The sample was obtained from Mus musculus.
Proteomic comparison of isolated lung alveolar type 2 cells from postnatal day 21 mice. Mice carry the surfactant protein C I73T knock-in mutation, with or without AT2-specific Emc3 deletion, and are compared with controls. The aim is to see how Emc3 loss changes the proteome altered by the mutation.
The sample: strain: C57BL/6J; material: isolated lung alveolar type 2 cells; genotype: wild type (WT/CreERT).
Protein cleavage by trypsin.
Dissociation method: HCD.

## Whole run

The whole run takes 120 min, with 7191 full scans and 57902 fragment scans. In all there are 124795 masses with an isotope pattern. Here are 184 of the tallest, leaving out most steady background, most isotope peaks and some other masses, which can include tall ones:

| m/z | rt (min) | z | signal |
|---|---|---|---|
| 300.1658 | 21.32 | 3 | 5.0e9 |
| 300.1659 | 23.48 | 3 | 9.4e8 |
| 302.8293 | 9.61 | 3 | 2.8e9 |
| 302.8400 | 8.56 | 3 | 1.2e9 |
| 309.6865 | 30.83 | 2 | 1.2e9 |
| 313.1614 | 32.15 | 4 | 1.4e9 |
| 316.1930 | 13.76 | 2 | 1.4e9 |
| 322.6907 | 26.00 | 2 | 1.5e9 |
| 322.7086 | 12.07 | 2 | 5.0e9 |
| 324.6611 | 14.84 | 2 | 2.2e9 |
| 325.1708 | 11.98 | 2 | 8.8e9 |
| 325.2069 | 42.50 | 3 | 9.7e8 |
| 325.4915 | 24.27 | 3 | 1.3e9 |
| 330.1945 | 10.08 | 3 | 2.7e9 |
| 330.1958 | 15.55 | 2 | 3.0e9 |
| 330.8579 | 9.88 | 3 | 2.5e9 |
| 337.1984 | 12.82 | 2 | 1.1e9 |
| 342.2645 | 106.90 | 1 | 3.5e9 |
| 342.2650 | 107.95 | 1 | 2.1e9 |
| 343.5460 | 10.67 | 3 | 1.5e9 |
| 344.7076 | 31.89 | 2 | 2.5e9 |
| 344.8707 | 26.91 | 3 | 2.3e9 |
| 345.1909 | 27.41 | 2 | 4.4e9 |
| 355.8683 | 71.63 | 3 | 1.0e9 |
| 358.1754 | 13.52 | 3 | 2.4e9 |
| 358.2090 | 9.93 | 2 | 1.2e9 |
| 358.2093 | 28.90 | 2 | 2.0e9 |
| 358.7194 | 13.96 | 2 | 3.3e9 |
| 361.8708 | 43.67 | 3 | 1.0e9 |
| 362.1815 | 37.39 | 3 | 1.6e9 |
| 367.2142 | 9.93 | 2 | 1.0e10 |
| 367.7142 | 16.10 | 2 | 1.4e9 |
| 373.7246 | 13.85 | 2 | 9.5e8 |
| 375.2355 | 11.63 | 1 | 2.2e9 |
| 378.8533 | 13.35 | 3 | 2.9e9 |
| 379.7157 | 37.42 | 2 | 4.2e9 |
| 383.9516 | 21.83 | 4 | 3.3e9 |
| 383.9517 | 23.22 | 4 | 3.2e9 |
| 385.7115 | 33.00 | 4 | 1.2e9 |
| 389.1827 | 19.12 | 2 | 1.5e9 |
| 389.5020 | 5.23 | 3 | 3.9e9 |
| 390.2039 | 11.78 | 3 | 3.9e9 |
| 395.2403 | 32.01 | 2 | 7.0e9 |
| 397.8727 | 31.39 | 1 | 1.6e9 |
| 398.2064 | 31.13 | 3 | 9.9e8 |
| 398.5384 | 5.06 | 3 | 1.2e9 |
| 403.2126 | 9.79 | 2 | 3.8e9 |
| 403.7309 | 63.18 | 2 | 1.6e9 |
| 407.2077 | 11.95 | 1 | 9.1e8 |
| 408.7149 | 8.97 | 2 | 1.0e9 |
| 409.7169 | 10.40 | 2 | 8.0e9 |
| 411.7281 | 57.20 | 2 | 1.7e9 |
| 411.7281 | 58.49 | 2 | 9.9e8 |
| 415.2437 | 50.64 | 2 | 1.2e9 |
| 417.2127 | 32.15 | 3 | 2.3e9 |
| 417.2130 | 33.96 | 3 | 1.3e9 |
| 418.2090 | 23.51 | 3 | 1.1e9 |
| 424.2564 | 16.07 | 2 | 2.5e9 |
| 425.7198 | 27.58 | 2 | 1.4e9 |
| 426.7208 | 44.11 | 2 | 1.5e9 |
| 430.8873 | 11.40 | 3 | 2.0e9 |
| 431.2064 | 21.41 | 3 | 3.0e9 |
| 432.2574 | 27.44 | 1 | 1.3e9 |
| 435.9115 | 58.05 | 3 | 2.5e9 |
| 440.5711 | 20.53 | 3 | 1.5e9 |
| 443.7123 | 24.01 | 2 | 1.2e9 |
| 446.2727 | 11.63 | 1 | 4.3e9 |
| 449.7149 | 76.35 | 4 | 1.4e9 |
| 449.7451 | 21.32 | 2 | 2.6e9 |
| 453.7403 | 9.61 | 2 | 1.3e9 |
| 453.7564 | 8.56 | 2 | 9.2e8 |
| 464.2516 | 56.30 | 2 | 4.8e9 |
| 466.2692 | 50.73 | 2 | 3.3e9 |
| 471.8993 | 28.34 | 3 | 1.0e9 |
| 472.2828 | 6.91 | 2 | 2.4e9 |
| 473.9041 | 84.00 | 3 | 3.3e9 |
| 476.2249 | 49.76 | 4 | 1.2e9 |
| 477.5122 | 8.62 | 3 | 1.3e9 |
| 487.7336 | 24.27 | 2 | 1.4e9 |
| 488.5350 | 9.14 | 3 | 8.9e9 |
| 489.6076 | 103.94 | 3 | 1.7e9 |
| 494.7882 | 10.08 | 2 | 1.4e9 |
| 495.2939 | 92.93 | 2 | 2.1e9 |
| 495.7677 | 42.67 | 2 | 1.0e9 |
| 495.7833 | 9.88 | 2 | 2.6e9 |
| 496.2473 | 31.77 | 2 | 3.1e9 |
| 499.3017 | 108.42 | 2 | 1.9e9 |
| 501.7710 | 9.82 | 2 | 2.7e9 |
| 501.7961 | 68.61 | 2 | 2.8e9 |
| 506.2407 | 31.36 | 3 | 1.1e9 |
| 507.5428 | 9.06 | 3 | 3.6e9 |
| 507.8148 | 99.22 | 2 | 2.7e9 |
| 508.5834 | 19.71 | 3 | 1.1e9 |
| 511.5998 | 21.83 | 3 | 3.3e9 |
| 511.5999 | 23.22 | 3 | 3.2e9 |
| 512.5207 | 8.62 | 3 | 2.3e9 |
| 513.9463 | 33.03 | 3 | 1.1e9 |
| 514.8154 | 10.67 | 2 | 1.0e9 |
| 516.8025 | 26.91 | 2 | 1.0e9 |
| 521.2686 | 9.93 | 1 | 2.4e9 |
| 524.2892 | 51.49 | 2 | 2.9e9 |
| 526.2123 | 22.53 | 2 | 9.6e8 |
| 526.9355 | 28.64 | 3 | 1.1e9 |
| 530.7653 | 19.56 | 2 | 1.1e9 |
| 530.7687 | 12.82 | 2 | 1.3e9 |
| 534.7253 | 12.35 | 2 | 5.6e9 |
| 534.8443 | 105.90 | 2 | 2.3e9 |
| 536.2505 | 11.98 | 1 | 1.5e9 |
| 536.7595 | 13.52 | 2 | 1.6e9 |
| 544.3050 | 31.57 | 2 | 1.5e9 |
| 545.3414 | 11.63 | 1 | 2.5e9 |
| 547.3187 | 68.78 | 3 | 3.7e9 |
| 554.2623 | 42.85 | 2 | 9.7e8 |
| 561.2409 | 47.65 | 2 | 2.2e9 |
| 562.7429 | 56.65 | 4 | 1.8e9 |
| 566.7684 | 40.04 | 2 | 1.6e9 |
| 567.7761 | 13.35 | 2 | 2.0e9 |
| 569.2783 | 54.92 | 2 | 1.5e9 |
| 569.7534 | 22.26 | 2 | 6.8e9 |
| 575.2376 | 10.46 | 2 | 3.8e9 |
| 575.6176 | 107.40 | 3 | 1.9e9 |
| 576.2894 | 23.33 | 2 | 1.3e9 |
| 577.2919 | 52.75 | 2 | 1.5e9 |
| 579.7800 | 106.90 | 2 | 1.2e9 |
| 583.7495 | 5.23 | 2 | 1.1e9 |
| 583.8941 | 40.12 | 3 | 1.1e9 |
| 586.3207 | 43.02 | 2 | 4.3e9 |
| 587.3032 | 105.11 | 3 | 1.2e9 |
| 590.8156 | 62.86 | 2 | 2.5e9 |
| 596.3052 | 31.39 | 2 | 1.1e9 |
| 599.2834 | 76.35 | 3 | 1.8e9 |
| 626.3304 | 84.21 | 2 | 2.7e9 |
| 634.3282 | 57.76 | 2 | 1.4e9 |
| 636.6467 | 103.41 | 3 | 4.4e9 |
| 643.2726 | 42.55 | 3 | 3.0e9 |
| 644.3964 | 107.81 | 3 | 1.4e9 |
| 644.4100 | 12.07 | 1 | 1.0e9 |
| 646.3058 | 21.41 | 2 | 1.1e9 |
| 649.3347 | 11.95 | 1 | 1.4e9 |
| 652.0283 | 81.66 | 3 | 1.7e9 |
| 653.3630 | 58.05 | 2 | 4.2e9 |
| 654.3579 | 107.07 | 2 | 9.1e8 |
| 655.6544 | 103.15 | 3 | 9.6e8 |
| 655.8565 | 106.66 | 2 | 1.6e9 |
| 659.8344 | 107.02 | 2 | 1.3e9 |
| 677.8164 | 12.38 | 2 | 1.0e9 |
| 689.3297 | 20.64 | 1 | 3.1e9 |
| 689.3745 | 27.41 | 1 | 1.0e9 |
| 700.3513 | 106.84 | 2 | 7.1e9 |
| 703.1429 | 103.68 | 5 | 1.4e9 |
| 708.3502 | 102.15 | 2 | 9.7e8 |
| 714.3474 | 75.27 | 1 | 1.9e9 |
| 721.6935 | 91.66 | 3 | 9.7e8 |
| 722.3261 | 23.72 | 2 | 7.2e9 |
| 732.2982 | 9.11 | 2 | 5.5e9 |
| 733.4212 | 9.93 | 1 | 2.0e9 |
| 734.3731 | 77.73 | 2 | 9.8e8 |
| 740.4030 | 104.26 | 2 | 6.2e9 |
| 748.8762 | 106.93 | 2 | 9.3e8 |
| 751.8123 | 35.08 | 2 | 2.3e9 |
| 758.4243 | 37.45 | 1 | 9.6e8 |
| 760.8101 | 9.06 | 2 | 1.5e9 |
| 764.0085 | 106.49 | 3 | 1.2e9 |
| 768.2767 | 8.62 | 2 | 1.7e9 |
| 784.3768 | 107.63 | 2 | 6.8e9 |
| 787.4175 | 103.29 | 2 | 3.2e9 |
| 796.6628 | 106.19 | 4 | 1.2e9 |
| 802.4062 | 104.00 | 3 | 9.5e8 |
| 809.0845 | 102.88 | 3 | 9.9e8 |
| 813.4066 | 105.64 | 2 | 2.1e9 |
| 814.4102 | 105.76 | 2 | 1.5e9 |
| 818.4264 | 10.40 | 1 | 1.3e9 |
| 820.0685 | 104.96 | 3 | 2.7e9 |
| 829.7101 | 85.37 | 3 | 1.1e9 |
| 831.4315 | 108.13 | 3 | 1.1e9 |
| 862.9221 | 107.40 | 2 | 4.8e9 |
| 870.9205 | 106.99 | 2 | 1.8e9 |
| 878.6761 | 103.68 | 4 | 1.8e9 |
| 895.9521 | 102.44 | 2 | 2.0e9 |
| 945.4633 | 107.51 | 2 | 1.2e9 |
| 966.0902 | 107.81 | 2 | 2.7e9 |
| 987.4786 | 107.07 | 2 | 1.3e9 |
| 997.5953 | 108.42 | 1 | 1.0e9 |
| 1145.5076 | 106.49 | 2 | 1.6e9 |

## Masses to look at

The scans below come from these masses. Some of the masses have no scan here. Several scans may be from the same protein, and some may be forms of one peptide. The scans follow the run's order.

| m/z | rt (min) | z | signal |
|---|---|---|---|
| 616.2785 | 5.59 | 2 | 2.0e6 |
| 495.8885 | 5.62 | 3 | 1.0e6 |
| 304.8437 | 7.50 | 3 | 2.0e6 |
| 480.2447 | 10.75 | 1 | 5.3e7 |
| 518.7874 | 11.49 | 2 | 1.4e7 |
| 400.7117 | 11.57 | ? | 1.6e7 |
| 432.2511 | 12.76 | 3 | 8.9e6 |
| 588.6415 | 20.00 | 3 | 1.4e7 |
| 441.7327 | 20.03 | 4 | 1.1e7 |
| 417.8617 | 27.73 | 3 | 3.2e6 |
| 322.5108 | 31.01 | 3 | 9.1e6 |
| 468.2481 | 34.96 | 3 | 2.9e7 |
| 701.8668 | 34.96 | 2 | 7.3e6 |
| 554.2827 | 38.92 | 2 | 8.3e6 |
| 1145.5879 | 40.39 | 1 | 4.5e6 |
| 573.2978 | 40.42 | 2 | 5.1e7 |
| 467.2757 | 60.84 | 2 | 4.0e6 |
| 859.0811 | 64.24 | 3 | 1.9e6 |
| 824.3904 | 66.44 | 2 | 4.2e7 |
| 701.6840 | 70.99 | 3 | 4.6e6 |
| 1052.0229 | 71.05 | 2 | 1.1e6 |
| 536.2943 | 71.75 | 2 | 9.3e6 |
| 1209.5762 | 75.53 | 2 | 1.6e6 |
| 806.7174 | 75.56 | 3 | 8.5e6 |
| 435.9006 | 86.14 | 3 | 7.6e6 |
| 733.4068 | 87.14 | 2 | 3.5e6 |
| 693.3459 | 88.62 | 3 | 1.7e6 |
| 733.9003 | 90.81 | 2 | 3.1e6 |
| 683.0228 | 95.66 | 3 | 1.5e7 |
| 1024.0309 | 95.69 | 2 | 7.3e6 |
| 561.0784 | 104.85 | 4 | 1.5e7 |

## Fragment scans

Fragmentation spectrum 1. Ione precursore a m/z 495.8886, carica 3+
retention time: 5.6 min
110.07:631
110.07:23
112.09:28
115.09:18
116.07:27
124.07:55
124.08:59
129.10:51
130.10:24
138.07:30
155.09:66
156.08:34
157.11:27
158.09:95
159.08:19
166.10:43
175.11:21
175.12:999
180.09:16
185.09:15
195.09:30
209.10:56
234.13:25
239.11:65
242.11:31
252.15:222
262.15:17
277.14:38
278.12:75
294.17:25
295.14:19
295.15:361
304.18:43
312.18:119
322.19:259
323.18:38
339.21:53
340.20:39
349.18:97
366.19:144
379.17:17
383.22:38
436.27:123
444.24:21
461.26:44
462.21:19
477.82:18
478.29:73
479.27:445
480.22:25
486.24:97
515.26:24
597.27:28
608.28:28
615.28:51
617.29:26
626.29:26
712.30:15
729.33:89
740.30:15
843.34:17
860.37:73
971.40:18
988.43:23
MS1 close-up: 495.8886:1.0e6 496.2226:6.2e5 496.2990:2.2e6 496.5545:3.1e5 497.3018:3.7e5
Proposed sequence: HTGTTQMNEHSSR, 99%
Fragment ions:
175.12 → y1
110.07 → Imm-H
486.24 → y4
349.18 → y3
158.09 → y1-NH3
729.33 → y6
278.12 → b3-H2O
860.37 → y7
239.11 → b2
615.28 → y5
608.28 → b6-H2O
112.09 → Imm-R-NH3
597.27 → y5-H2O
157.11 → y1-H2O
626.29 → b6
480.22 → b5-H2O
988.43 → y8
159.08 → TG internal
971.40 → y8-NH3
379.17 → b7²⁺
262.15 → y2
843.34 → y7-NH3
712.30 → y6-NH3
740.30 → b7-NH3

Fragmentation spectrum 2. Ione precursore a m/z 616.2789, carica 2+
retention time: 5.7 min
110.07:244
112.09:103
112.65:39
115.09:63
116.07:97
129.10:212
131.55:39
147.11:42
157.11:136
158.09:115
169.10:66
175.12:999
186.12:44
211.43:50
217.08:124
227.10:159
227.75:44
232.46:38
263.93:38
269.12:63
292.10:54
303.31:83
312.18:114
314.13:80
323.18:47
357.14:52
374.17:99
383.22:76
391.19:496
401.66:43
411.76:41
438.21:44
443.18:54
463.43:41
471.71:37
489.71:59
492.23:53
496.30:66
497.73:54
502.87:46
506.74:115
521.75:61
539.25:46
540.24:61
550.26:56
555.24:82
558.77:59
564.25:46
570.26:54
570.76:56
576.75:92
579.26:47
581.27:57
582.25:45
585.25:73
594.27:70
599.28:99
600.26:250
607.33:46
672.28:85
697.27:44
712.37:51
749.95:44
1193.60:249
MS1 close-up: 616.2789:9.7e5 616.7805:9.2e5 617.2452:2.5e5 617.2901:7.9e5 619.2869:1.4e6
Proposed sequence: unknown

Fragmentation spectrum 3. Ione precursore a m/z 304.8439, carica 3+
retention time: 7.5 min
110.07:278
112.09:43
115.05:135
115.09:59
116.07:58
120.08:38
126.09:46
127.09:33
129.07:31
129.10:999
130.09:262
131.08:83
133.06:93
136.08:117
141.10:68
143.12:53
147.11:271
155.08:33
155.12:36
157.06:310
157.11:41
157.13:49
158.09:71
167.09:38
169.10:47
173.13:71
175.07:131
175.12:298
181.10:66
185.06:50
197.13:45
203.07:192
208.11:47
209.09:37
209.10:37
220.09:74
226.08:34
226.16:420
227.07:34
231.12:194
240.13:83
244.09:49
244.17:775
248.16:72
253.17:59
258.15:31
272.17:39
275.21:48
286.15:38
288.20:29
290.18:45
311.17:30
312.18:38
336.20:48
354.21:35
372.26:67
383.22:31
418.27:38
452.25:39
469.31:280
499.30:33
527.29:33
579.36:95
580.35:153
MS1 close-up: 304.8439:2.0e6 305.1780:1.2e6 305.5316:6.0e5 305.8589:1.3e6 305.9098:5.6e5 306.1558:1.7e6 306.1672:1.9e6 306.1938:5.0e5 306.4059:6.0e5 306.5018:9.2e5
Proposed sequence: ENSLPKPK, 85%; alternatively something else, 15%
Fragment ions:
129.10 → y1-H2O
244.17 → y2
226.16 → y2-H2O
469.31 → y4
147.11 → y1
130.09 → y1-NH3
372.26 → y3
244.09 → b2
227.07 → b2-NH3
226.08 → b2-H2O

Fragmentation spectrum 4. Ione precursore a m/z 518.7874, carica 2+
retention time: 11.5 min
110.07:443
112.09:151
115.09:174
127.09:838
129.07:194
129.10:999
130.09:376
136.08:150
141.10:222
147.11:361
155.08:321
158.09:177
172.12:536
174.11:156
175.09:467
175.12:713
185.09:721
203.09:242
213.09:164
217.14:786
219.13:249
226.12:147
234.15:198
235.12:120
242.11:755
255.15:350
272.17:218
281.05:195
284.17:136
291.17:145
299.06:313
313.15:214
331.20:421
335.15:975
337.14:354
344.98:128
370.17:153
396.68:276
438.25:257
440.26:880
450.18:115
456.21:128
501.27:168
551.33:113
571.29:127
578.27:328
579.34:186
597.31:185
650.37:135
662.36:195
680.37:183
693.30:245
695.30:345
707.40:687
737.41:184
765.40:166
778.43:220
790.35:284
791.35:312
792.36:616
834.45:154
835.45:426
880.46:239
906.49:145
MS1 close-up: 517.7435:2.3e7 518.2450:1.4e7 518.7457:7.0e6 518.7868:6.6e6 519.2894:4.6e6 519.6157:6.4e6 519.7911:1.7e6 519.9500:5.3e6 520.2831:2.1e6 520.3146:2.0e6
Proposed sequence: [+42.0106]-AAGAGARPAPR, 99%
Fragment ions:
440.26 → y4
242.11 → b3
185.09 → b2
175.12 → y1
707.40 → y7-NH3
835.45 → y9-NH3
255.15 → y2-NH3
778.43 → y8-NH3
272.17 → y2
313.15 → b4
579.34 → y5-NH3
597.31 → b7
737.41 → a9
158.09 → y1-NH3
765.40 → b9
370.17 → b5
112.09 → Imm-R-NH3
906.49 → y10-NH3
650.37 → y6-NH3

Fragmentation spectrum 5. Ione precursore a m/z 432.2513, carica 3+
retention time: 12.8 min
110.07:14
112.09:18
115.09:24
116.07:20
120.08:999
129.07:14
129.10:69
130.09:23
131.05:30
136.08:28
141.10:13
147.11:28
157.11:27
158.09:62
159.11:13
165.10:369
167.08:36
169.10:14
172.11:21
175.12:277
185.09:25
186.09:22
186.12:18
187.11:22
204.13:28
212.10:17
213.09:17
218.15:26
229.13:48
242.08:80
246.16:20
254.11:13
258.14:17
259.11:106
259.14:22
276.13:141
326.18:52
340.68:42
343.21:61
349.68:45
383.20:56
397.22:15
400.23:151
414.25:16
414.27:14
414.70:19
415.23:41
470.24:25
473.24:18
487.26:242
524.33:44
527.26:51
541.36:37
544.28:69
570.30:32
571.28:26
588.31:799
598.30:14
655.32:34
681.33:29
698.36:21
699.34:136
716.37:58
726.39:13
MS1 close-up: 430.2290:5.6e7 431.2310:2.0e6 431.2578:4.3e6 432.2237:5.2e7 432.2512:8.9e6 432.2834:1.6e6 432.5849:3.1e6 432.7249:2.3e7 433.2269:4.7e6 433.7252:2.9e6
Proposed sequence: RPSGEQVPIRR, 90%
Fragment ions:
175.12 → y1
158.09 → y1-NH3
527.26 → b5
524.33 → y4-NH3
541.36 → y4
655.32 → b6
157.11 → y1-H2O
112.09 → Imm-R-NH3

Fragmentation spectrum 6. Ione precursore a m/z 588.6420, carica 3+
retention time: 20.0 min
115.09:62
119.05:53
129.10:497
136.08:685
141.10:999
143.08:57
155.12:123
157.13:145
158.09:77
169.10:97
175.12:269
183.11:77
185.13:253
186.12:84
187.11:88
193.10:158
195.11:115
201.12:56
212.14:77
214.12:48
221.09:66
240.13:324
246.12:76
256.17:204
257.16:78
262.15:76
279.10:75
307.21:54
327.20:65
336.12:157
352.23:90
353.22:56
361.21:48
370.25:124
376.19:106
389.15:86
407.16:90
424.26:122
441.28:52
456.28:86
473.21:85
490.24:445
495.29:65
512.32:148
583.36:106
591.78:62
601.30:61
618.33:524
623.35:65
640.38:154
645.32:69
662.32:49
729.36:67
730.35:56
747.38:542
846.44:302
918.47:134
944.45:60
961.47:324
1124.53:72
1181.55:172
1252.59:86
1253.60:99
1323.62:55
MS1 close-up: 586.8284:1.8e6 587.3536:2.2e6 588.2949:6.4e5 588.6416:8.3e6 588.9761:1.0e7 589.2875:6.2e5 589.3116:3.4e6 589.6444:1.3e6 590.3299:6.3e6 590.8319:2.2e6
Proposed sequence: [+57.0215]-KALAAAGYDVEKNNSR, 85%; alternatively something else, 15%
Fragment ions:
136.08 → Imm-Y
747.38 → y6
618.33 → y5
490.24 → y4
961.47 → y8
240.13 → b2-NH3
846.44 → y7
175.12 → y1
185.13 → AL internal
256.17 → ALA internal
1181.55 → y10
193.10 → GY-CO internal
336.12 → GYD internal
640.38 → b7
512.32 → b5
157.13 → AL-CO internal
918.47 → b9
370.25 → b3
424.26 → b4-NH3
376.19 → y3
583.36 → b6
1253.60 → y11 13C
407.16 → AGYD internal
352.23 → b3-H2O
1252.59 → y11
473.21 → y4-NH3
186.12 → b1
257.16 → b2
212.14 → b4-H2O²⁺
158.09 → y1-NH3
262.15 → y2
279.10 → YD internal
1124.53 → y9
729.36 → y6-H2O
221.09 → GY internal
495.29 → b5-NH3
623.35 → b7-NH3
327.20 → ALAA internal
115.09 → AA-CO internal
601.30 → y5-NH3
944.45 → y8-NH3
143.08 → AA internal
353.22 → b3-NH3
730.35 → y6-NH3
1323.62 → y12
441.28 → b4
662.32 → y12²⁺
214.12 → AAA internal

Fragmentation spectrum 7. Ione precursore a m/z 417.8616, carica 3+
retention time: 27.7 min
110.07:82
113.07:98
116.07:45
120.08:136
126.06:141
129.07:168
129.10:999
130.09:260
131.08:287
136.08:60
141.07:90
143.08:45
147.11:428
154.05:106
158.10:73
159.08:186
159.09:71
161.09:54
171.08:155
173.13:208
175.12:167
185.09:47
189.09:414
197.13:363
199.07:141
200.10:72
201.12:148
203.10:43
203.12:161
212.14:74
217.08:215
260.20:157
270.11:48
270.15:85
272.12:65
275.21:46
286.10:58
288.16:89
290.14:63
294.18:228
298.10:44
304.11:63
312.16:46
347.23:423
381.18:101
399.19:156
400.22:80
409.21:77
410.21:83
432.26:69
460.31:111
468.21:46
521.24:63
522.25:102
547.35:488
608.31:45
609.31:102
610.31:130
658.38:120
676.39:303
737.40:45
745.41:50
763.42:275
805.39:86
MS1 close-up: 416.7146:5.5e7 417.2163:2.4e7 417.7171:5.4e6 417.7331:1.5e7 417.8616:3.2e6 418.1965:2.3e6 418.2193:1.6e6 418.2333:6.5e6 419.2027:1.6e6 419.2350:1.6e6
Proposed sequence: SEMVDDNWKK, 90%
Fragment ions:
129.10 → y1-H2O
147.11 → y1
189.09 → a2
130.09 → y1-NH3
217.08 → b2
199.07 → b2-H2O
805.39 → y6
159.09 → Imm-W
275.21 → y2
Probable second peptide in the scan: ASESISLK (2+, m/z 417.73): b2 159.08, y2 260.20, y3 347.23, y4 460.31, y5 547.35, y6 676.39, y7 763.42

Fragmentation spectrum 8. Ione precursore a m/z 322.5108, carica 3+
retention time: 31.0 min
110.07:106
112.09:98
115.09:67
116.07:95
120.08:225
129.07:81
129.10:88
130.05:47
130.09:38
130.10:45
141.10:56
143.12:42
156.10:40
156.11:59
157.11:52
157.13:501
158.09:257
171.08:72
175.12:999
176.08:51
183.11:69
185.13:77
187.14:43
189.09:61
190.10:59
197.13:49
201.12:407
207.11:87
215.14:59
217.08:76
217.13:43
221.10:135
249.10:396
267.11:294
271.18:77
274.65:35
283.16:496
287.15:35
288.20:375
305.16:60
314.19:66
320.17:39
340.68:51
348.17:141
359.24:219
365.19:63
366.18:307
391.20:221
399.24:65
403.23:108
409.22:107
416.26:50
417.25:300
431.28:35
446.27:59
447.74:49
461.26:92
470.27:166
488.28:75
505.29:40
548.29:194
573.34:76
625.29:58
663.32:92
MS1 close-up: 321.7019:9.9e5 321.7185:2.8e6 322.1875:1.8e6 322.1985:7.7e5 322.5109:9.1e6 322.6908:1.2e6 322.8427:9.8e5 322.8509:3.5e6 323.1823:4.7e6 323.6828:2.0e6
Proposed sequence: ALTDSFRR, 99%
Fragment ions:
175.12 → y1
157.13 → a2
283.16 → y4²⁺
158.09 → y1-NH3
120.08 → Imm-F
391.20 → y6²⁺
548.29 → y4-NH3
112.09 → Imm-R-NH3
461.26 → y3-NH3
663.32 → y5-NH3
185.13 → b2
314.19 → y2-NH3
157.11 → y1-H2O
340.68 → y5²⁺
447.74 → y7²⁺
274.65 → y4-NH3²⁺

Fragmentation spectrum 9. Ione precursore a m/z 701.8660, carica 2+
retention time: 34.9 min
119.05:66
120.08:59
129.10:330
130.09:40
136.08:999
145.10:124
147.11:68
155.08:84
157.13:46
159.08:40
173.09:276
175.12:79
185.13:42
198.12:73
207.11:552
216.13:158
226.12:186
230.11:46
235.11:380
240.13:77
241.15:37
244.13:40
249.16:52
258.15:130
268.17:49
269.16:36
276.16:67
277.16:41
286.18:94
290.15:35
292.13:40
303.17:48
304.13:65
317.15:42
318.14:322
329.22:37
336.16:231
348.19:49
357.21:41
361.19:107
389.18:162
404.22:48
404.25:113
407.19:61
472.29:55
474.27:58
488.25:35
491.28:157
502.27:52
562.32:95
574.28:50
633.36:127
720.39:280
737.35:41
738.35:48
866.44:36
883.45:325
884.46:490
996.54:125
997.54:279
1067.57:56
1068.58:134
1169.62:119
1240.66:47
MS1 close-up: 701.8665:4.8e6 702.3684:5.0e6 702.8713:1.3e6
Proposed sequence: YATALYSAASKEK, 99%
Fragment ions:
136.08 → Imm-Y
207.11 → a2
235.11 → b2
129.10 → y1-H2O
883.45 → y8
318.14 → b3-H2O
720.39 → y7
173.09 → AT internal
336.16 → b3
226.12 → ATA-H2O internal
389.18 → b4-H2O
216.13 → SK internal
491.28 → y4
258.15 → y2-H2O
633.36 → y6
996.54 → y9
145.10 → AT-CO internal
404.25 → y3
562.32 → y5
286.18 → TAL internal
155.08 → AT-H2O internal
198.12 → SK-H2O internal
147.11 → y1
276.16 → y2
407.19 → b4
1067.57 → y10
502.27 → b5-H2O
249.16 → LY-CO internal
348.19 → ALY internal
268.17 → TAL-H2O internal
230.11 → SAA internal
157.13 → AL-CO internal
317.15 → SAAS internal
185.13 → AL internal
277.16 → LY internal
357.21 → ATAL internal
244.13 → ATA internal
159.08 → SA internal
130.09 → y1-NH3

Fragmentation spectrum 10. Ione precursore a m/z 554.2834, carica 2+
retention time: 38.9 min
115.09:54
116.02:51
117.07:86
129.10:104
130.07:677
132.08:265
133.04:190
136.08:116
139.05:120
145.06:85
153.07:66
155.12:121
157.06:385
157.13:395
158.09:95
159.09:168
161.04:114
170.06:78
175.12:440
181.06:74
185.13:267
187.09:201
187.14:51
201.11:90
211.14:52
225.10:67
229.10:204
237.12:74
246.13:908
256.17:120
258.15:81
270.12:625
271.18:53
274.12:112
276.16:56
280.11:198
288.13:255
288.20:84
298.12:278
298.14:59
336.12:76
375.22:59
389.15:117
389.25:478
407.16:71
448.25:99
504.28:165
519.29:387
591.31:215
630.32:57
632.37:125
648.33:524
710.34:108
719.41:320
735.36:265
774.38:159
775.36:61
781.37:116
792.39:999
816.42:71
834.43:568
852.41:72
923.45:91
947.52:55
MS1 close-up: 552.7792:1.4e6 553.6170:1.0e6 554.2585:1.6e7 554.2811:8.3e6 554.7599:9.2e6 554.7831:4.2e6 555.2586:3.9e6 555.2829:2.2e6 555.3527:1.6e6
Proposed sequence: C[+57.0215]LDSIAATTR, 90%
Fragment ions:
246.13 → a2
834.43 → y8
175.12 → y1
519.29 → y5
719.41 → y7
133.04 → a1
632.37 → y6
256.17 → IAA internal
389.15 → b3
274.12 → b2
448.25 → y4
158.09 → y1-NH3
816.42 → y8-H2O
947.52 → y9

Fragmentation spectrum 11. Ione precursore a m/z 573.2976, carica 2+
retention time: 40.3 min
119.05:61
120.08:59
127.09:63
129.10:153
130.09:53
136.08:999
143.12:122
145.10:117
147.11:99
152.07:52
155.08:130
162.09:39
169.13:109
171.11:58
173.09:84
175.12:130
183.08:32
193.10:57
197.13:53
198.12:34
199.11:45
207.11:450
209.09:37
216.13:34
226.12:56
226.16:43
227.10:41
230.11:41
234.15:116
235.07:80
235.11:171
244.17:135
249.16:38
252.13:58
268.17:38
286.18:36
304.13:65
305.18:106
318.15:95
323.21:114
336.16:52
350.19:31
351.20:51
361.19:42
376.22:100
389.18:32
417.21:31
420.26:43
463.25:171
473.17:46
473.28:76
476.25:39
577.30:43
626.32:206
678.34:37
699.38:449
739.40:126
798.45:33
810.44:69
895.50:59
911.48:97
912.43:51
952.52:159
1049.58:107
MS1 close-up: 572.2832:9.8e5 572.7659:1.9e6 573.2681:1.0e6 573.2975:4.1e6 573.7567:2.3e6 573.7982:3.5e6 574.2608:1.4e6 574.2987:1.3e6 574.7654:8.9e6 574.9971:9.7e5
Compared with scan 9, this peptide measures about 257.14 Da lighter. Recurring here: that scan's b2, b3 and y1. Shifted by that mass: that scan's y4 to 234.15 (y2 here), y5 to 305.18 (y3 here), y6 to 376.22 (y4 here), y7 to 463.25 (y5 here), y8 to 626.32 (y6 here).
Proposed sequence: YATALYSAASK, 99%
Fragment ions:
136.08 → Imm-Y
207.11 → a2
626.32 → y6
235.11 → b2
463.25 → y5
129.10 → y1-H2O
155.08 → AT-H2O internal
739.40 → y7
145.10 → AT-CO internal
234.15 → y2
305.18 → y3
376.22 → y4
147.11 → y1
911.48 → y9
318.15 → b3-H2O
173.09 → AT internal
810.44 → y8
130.09 → y1-NH3
336.16 → b3
230.11 → SAA internal
268.17 → TAL-H2O internal
286.18 → TAL internal
216.13 → y2-H2O
389.18 → b4-H2O

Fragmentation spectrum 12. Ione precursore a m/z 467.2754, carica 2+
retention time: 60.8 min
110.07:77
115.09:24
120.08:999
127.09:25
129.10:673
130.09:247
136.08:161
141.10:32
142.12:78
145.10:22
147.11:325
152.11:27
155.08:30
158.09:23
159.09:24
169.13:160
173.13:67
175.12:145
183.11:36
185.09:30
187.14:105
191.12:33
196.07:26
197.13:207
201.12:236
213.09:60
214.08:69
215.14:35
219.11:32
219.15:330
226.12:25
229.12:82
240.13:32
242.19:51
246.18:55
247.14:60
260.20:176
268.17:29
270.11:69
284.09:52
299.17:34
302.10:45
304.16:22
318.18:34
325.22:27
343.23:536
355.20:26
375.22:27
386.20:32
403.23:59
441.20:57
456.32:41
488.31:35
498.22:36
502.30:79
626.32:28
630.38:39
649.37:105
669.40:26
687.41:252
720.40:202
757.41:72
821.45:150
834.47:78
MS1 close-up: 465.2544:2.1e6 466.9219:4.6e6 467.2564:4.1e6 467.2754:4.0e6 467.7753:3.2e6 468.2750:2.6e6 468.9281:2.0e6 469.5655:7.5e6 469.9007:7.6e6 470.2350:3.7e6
Proposed sequence: VFGSSLPVK, 99%
Fragment ions:
120.08 → Imm-F
129.10 → y1-H2O
343.23 → y3
219.15 → a2
147.11 → y1
687.41 → y7
130.09 → y1-NH3
201.12 → SL internal
197.13 → PV internal
169.13 → PV-CO internal
834.47 → y8
173.13 → SL-CO internal
247.14 → b2
246.18 → y2
456.32 → y4
630.38 → y6
183.11 → SL-H2O internal
325.22 → y3-H2O
669.40 → y7-H2O
304.16 → b3
Probable second peptide in the scan: ITAFVVER (2+, m/z 467.77): y1 175.12, b2 215.14, y3 403.23, y4 502.30, y5 649.37, y6 720.40, y7 821.45

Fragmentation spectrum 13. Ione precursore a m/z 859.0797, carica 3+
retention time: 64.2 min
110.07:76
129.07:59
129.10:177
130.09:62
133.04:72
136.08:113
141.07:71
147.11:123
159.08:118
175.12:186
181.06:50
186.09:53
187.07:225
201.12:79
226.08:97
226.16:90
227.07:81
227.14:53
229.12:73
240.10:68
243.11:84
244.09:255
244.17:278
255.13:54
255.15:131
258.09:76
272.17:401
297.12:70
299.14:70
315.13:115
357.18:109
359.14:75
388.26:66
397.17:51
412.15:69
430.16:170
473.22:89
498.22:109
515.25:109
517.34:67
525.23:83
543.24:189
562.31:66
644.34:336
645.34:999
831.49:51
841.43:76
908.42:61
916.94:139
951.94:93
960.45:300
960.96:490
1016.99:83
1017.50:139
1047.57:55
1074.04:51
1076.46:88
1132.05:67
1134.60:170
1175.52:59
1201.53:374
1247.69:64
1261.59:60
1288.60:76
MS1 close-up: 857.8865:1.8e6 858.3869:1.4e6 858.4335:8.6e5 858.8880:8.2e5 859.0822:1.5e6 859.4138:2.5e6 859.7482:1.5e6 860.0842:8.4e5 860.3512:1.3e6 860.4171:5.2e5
Proposed sequence: GEQDLISN[+0.9840]GQQVLVC[+57.0215]NQEGSSRR, 75%; alternatively GEQDLISNGQ[+0.9840]QVLVC[+57.0215]NQEGSSRR, 5%; alternatively GEQDLISNGQQ[+0.9840]VLVC[+57.0215]NQEGSSRR, 5%
Fragment ions under the best match:
960.96 → y17²⁺ 13C
960.45 → y17²⁺
187.07 → b2
543.24 → b5
175.12 → y1
430.16 → b4
916.94 → y16²⁺
1017.50 → y18²⁺ 13C
159.08 → a2
315.13 → b3
515.25 → a5
357.18 → QDL internal
951.94 → y17-NH3²⁺
1076.46 → y9-NH3
525.23 → b5-H2O
1016.99 → y18²⁺
1288.60 → y11-NH3
133.04 → Imm-C(cam)
297.12 → b3-H2O
412.15 → b4-H2O
562.31 → y5
908.42 → y16-NH3²⁺
1175.52 → y10-NH3

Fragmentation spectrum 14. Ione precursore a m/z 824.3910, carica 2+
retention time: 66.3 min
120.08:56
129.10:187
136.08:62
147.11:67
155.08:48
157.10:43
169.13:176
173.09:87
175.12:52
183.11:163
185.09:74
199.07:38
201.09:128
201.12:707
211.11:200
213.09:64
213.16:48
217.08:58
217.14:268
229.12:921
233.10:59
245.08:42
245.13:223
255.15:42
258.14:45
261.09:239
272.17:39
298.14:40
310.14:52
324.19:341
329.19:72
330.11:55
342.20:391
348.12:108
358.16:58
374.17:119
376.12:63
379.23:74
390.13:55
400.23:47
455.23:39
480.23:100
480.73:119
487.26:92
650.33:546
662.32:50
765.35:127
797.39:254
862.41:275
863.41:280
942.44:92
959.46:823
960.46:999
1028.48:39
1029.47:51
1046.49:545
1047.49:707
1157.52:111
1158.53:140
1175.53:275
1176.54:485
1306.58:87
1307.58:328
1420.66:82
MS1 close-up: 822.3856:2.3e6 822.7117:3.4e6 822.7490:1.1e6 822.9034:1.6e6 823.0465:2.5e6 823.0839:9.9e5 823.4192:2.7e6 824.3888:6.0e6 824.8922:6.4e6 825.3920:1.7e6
Proposed sequence: EVLMESPPDYSAGPR, 99%
Fragment ions:
960.46 → y9 13C
229.12 → b2
959.46 → y9
201.12 → a2
1047.49 → y10 13C
650.33 → y6
1046.49 → y10
342.20 → b3
324.19 → b3-H2O
863.41 → y8 13C
862.41 → y8
1175.53 → y11
217.14 → LM-CO internal
261.09 → ME internal
245.13 → LM internal
211.11 → b2-H2O
1158.53 → y11-H2O 13C
765.35 → y7
374.17 → y7-H2O²⁺
480.73 → y9²⁺ 13C
1157.52 → y11-H2O
348.12 → MES internal
480.23 → y9²⁺
487.26 → y5
942.44 → y9-NH3
1306.58 → y12
185.09 → SP internal
329.19 → y3
213.09 → PD internal
136.08 → Imm-Y
233.10 → ME-CO internal
217.08 → ES internal
330.11 → MES-H2O internal
310.14 → PPD internal
175.12 → y1
1029.47 → y10-NH3
213.16 → VL internal
155.08 → GP internal
400.23 → y4
157.10 → SP-CO internal
255.15 → y2-NH3
272.17 → y2
455.23 → b4-H2O
1028.48 → y10-H2O
199.07 → ES-H2O internal

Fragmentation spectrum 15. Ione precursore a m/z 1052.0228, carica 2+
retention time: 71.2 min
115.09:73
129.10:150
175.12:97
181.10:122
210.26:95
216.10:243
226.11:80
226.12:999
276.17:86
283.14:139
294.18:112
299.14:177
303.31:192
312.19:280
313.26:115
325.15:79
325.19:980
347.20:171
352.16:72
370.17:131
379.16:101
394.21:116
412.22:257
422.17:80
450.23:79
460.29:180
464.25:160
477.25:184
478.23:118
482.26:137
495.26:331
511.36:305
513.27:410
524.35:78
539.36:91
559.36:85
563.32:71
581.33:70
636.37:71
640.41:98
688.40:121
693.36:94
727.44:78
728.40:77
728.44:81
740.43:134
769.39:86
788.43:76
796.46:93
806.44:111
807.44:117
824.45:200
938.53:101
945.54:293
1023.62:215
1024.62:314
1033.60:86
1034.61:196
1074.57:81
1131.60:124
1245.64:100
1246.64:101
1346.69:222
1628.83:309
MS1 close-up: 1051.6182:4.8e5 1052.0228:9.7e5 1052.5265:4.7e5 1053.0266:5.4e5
Proposed sequence: SQTASPGQTNGEGSLEVLATR, 99%
Fragment ions:
1628.83 → y16
945.54 → y9
216.10 → b2
1346.69 → y13
460.29 → y4
299.14 → b3-H2O
347.20 → y3
283.14 → PGQ internal
370.17 → b4-H2O
1131.60 → y11
688.40 → y6
1246.64 → y12 13C
1245.64 → y12
175.12 → y1
276.17 → y2
559.36 → y5
1074.57 → y10

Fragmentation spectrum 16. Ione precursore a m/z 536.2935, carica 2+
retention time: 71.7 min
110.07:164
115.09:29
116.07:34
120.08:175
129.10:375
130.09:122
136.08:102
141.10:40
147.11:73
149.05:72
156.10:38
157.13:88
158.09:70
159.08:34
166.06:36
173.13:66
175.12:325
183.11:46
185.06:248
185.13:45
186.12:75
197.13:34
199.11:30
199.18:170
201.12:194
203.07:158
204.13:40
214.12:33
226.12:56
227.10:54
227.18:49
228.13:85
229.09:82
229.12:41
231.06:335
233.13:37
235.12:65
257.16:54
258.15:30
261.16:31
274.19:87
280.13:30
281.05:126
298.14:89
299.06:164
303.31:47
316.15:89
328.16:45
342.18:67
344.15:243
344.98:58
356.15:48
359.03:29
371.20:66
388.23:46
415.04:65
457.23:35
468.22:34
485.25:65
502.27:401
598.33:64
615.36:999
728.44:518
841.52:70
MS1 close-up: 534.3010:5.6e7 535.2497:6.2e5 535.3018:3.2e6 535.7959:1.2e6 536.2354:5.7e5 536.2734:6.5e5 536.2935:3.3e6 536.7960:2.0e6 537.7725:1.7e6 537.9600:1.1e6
Proposed sequence: DDLLLNNVR, 99%
Fragment ions:
615.36 → y5
728.44 → y6
502.27 → y4
231.06 → b2
175.12 → y1
344.15 → b3
201.12 → DL-CO internal
199.18 → LL-CO internal
203.07 → a2
316.15 → a3
274.19 → y2
228.13 → LN internal
229.09 → NN internal
186.12 → NV-CO internal
841.52 → y7
158.09 → y1-NH3
342.18 → LNN internal
371.20 → y3-NH3
485.25 → y4-NH3
598.33 → y5-NH3
257.16 → y2-NH3
227.18 → LL internal
388.23 → y3
328.16 → NNV internal
229.12 → DL internal
457.23 → b4
214.12 → NV internal

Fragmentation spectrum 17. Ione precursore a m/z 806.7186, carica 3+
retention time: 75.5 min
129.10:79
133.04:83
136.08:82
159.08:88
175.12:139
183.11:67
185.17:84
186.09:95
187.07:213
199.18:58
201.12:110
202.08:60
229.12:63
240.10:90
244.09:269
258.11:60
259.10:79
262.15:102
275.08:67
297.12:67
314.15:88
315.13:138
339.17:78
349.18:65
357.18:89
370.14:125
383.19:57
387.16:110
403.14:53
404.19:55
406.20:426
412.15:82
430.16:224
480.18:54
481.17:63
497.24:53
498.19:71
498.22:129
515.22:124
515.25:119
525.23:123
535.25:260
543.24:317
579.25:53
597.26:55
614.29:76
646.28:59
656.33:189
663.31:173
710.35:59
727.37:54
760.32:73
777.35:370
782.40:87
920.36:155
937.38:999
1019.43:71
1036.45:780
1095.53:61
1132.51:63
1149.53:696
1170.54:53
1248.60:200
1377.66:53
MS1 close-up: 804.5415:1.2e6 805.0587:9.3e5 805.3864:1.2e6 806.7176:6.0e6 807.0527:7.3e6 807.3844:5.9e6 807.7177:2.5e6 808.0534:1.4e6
Proposed sequence: GEQDLISNGQQVLVC[+57.0215]NQEGSSR, 99%
Fragment ions:
937.38 → y8
1036.45 → y9
1149.53 → y10
406.20 → y4
777.35 → y7
543.24 → b5
244.09 → QD internal
535.25 → y5
430.16 → b4
187.07 → b2
1248.60 → y11
656.33 → b6
663.31 → y6
920.36 → y8-NH3
175.12 → y1
315.13 → b3
525.23 → b5-H2O
515.25 → a5
387.16 → SNGQ internal
201.12 → IS internal
262.15 → y2
186.09 → GQ internal
240.10 → EQ-H2O internal
357.18 → QDL internal
159.08 → a2
314.15 → GQQ internal
133.04 → Imm-C(cam)
412.15 → b4-H2O
259.10 → SNG internal
760.32 → y7-NH3
1019.43 → y9-NH3
183.11 → IS-H2O internal
275.08 → C[+57.0215]N internal
297.12 → b3-H2O
349.18 → y3
229.12 → DL internal
1132.51 → y10-NH3
202.08 → SN internal
258.11 → EQ internal
646.28 → y6-NH3
403.14 → C[+57.0215]NQ internal
1170.54 → b11

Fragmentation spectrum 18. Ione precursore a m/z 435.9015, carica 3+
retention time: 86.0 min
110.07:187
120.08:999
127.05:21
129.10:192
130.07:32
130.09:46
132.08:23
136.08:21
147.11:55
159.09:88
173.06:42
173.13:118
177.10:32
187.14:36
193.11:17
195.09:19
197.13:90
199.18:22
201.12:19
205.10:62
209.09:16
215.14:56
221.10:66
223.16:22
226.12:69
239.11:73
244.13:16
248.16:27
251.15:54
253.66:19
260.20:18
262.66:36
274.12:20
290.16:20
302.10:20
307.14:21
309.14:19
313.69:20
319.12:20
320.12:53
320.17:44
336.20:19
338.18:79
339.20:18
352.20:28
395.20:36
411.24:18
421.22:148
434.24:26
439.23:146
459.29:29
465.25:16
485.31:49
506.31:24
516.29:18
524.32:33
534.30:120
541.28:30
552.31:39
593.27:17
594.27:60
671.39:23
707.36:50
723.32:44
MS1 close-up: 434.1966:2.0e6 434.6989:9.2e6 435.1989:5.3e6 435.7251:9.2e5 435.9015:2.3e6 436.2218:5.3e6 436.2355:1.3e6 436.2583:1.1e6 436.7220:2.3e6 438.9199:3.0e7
Proposed sequence: ELLDKIC[+57.0215]WTK, 90%
Fragment ions:
129.10 → y1-H2O
159.09 → Imm-W
594.27 → y4
215.14 → a2
147.11 → y1
707.36 → y5
130.09 → y1-NH3
248.16 → y2
434.24 → y3

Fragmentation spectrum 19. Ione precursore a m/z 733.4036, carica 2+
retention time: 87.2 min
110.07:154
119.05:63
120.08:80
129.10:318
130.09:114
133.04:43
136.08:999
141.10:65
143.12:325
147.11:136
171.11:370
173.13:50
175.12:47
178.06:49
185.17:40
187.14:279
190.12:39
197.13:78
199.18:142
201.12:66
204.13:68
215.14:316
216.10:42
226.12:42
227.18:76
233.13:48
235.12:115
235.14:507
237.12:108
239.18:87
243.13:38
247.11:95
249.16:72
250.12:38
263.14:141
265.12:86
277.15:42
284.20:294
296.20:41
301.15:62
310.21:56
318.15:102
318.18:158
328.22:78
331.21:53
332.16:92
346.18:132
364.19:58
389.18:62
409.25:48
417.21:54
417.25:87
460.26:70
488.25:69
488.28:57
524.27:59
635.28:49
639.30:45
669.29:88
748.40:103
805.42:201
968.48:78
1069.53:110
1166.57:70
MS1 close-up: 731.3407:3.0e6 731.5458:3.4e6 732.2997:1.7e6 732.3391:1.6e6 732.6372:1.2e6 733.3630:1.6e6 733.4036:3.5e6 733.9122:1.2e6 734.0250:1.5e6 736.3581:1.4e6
Proposed sequence: AVLITYGPYAVNGK, 90%
Fragment ions:
136.08 → Imm-Y
171.11 → b2
143.12 → a2
129.10 → y1-H2O
215.14 → IT internal
284.20 → b3
187.14 → IT-CO internal
805.42 → y8
318.18 → y3
199.18 → LI-CO internal
147.11 → y1
130.09 → y1-NH3
1069.53 → y10
237.12 → TY-CO internal
748.40 → y7
318.15 → YGP internal
247.11 → TY-H2O internal
332.16 → PYA internal
417.25 → y4
265.12 → TY internal
197.13 → IT-H2O internal
968.48 → y9
328.22 → LIT internal
227.18 → LI internal
204.13 → y2
301.15 → y3-NH3
389.18 → GPYA internal
488.28 → y5
310.21 → LIT-H2O internal

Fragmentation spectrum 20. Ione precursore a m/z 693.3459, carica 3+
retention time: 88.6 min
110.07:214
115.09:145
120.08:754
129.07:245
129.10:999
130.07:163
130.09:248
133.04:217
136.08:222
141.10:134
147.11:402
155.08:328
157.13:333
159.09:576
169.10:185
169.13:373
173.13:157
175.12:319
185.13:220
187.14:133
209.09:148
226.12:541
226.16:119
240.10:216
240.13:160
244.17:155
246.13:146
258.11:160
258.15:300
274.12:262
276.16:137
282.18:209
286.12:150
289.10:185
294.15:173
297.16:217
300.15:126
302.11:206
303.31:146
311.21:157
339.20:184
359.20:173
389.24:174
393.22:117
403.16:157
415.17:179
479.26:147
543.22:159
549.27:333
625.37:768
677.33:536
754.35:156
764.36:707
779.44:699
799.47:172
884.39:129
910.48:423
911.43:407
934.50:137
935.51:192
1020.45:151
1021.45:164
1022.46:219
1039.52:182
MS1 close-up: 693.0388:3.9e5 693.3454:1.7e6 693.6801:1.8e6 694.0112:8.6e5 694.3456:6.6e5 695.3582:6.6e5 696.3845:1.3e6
Proposed sequence: KPQASLPGMEQFSGAC[+57.0215]LEK, 90%
Fragment ions:
129.10 → y1-H2O
625.37 → b6
120.08 → Imm-F
764.36 → y7
779.44 → b8
677.33 → y6
910.48 → b9
911.43 → y8
147.11 → y1
549.27 → y4
258.15 → y2-H2O
130.09 → y1-NH3
1022.46 → y9-NH3
133.04 → Imm-C(cam)
297.16 → PQA internal
169.10 → b3-NH3²⁺
289.10 → GAC[+57.0215] internal
1039.52 → b10
415.17 → PGME internal
389.24 → y3
543.22 → PGMEQ internal
403.16 → C[+57.0215]LE internal
286.12 → PGM internal
276.16 → y2
226.16 → b2

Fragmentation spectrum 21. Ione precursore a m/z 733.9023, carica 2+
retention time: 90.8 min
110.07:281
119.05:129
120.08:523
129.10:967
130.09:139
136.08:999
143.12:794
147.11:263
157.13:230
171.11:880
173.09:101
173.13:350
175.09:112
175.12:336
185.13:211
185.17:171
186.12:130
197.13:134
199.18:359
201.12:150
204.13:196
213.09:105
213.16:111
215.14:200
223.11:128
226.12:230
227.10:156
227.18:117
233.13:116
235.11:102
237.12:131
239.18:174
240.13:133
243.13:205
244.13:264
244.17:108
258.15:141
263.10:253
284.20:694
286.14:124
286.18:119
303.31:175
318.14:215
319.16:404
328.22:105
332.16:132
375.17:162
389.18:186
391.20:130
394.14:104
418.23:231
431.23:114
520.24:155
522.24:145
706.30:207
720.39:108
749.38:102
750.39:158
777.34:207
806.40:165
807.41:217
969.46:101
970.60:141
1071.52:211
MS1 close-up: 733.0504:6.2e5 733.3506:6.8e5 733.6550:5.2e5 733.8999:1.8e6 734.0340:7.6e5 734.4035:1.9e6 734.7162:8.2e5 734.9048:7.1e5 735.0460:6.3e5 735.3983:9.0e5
Relative to scan 19, the neutral mass is about 1.00 Da heavier. Recurring here: that scan's b2, b3, y1 and y2. Shifted by that mass: that scan's y7 to 749.38, y8 to 806.40, y9 to 969.46.
Proposed sequence: AVLITYGPYAVN[+0.9840]GK, 99%
Fragment ions:
136.08 → Imm-Y
129.10 → y1-H2O
171.11 → b2
143.12 → a2
284.20 → b3
319.16 → y3
147.11 → y1
418.23 → y4
318.14 → YGP internal
204.13 → y2
389.18 → GPYA internal
806.40 → y8
130.09 → y1-NH3
332.16 → PYA internal
186.12 → y2-H2O
286.14 → AVN[+0.9840] internal
431.23 → PYAV internal
328.22 → LIT internal
749.38 → y7
969.46 → y9

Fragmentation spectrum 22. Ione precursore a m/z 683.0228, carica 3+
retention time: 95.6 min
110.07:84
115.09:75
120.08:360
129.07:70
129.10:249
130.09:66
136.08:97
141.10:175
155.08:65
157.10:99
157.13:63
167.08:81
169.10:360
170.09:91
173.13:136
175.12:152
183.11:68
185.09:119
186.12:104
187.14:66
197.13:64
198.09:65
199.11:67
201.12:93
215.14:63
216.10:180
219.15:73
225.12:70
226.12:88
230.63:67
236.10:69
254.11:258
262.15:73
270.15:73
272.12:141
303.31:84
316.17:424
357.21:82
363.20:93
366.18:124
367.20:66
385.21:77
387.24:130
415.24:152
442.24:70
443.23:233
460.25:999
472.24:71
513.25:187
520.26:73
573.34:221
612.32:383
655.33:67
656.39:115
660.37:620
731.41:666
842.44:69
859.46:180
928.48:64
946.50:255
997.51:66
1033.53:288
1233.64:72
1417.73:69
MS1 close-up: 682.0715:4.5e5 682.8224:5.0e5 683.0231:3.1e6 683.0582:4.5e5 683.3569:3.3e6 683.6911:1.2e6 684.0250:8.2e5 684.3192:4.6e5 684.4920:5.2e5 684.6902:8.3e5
Proposed sequence: GGTPAFVPSSLSSQASLPTSR, 99%
Fragment ions:
460.25 → y4
731.41 → y7
660.37 → y6
316.17 → PAF internal
612.32 → b7-H2O
120.08 → Imm-F
169.10 → PA internal
1033.53 → y10
254.11 → PSS-H2O internal
946.50 → y9
443.23 → y4-NH3
573.34 → y5
513.25 → b6-H2O
859.46 → y8
216.10 → b3
141.10 → PA-CO internal
175.12 → y1
415.24 → PAFV internal
272.12 → PSS internal
173.13 → SL-CO internal
366.18 → b5-H2O
185.09 → PS internal
157.10 → PS-CO internal
363.20 → y3
201.12 → SL internal
167.08 → PS-H2O internal
385.21 → PSSL internal
262.15 → y2
270.15 → TPA internal
1233.64 → y12
472.24 → PSSLS internal
442.24 → y4-H2O
842.44 → y8-NH3
1417.73 → y14
183.11 → SL-H2O internal
230.63 → y4²⁺
199.11 → TP internal
198.09 → b3-H2O
197.13 → VP internal
928.48 → y9-H2O

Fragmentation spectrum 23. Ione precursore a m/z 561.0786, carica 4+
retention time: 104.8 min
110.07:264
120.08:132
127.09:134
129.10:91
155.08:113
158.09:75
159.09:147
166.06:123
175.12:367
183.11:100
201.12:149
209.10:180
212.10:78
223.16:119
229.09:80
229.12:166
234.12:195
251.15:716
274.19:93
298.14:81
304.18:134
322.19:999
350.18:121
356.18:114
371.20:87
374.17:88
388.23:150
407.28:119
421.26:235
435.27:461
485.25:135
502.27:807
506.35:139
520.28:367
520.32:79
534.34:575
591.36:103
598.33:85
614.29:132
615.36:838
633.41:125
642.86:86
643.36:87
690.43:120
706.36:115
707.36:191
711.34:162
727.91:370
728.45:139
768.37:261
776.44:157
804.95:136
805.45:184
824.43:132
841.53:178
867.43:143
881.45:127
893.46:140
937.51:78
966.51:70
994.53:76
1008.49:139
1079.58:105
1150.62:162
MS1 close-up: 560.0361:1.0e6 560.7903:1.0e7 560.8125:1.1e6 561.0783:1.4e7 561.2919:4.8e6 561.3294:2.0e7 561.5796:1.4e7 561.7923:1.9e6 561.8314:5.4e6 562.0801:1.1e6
Compared with scan 16, the neutral mass is about 1169.71 Da heavier. Recurring here: that scan's y1, y2, y3, y4, y5, y6 and y7.
Proposed sequence: LHALVVGPGLGRDDLLLNNVR, 99%
Fragment ions:
322.19 → b3
615.36 → y5
502.27 → y4
251.15 → b2
534.34 → b5
435.27 → b4
727.91 → y13²⁺
175.12 → y1
110.07 → Imm-H
421.26 → HALV internal
805.45 → y15²⁺ 13C
209.10 → HA internal
841.53 → y7
229.12 → DL internal
776.44 → y14²⁺
388.23 → y3
201.12 → DL-CO internal
728.45 → y6
506.35 → a5
804.95 → y15²⁺
485.25 → y4-NH3
127.09 → GP-CO internal
304.18 → b3-H2O
633.41 → b6
690.43 → b7
407.28 → a4
223.16 → a2
155.08 → GP internal
274.19 → y2
371.20 → y3-NH3
643.36 → y11²⁺ 13C
642.86 → y11²⁺
598.33 → y5-NH3
229.09 → NN internal
212.10 → GPG internal
158.09 → y1-NH3

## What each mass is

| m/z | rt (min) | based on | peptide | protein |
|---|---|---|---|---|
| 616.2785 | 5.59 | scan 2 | unassigned | - |
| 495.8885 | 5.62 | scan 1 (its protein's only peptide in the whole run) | HTGTTQMNEHSSR | Kif27 (rests on one peptide) |
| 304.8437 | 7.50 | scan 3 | ENSLPKPK | - |
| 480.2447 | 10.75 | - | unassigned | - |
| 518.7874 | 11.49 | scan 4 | [+42.0106]-AAGAGARPAPR | Chpt1 |
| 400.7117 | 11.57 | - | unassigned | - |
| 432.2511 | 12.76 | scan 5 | RPSGEQVPIRR | Enpep |
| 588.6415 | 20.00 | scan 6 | [+57.0215]-KALAAAGYDVEKNNSR | H1-4 (or a close relative) |
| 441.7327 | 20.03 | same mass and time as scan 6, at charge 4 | [+57.0215]-KALAAAGYDVEKNNSR | H1-4 (or a close relative) |
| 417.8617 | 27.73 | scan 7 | SEMVDDNWKK | Enpep |
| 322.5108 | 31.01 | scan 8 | ALTDSFRR | Sri |
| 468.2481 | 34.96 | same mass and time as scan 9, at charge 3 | YATALYSAASKEK | Atp5po |
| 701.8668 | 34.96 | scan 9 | YATALYSAASKEK | Atp5po |
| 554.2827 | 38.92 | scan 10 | C[+57.0215]LDSIAATTR | Mettl26 |
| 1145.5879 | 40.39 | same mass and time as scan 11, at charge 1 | YATALYSAASK | Atp5po |
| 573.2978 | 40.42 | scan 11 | YATALYSAASK | Atp5po |
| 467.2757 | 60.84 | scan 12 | VFGSSLPVK | Nup133 |
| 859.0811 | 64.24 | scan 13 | GEQDLISN[+0.9840]GQQVLVC[+57.0215]NQEGSSRR (site uncertain) | Naxd |
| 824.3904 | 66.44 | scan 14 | EVLMESPPDYSAGPR | Sftpc |
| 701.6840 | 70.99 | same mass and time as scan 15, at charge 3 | SQTASPGQTNGEGSLEVLATR | Pdlim2 |
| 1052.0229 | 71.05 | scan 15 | SQTASPGQTNGEGSLEVLATR | Pdlim2 |
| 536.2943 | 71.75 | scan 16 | DDLLLNNVR | Naxd |
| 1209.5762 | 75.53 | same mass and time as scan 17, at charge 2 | GEQDLISNGQQVLVC[+57.0215]NQEGSSR | Naxd |
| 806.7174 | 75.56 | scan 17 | GEQDLISNGQQVLVC[+57.0215]NQEGSSR | Naxd |
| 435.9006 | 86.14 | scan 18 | ELLDKIC[+57.0215]WTK | Maob |
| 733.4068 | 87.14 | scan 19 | AVLITYGPYAVNGK | Mettl26 |
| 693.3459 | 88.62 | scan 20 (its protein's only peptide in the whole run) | KPQASLPGMEQFSGAC[+57.0215]LEK | Macf1 (rests on one peptide) |
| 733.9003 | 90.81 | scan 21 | AVLITYGPYAVN[+0.9840]GK | Mettl26 |
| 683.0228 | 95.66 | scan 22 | GGTPAFVPSSLSSQASLPTSR | Pdlim2 |
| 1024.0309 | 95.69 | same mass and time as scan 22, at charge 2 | GGTPAFVPSSLSSQASLPTSR | Pdlim2 |
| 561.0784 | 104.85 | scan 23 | LHALVVGPGLGRDDLLLNNVR | Naxd |

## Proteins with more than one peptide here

- Scans 5 and 7: 2 peptides of Glutamyl aminopeptidase (Enpep, P16406). These scans cover residues 141-151 and 256-265 of its 945 residues.
- Scans 9 and 11: 2 peptides of ATP synthase peripheral stalk subunit OSCP, mitochondrial (Atp5po, Q9DB20). These scans cover residues 41-53 of its 213 residues.
- Scans 10, 19 and 21: 2 peptides of Methyltransferase-like 26 (Mettl26, Q9DCS2). These scans cover residues 63-72 and 134-147 of its 204 residues.
- Scans 13, 16, 17 and 23: 4 peptides of ATP-dependent (S)-NAD(P)H-hydrate dehydratase (Naxd, Q9CZ42). These scans cover residues 141-161 and 243-265 of its 343 residues.
- Scans 15 and 22: 2 peptides of PDZ and LIM domain protein 2 (Pdlim2, Q8R1G6). These scans cover residues 83-103 and 252-272 of its 349 residues.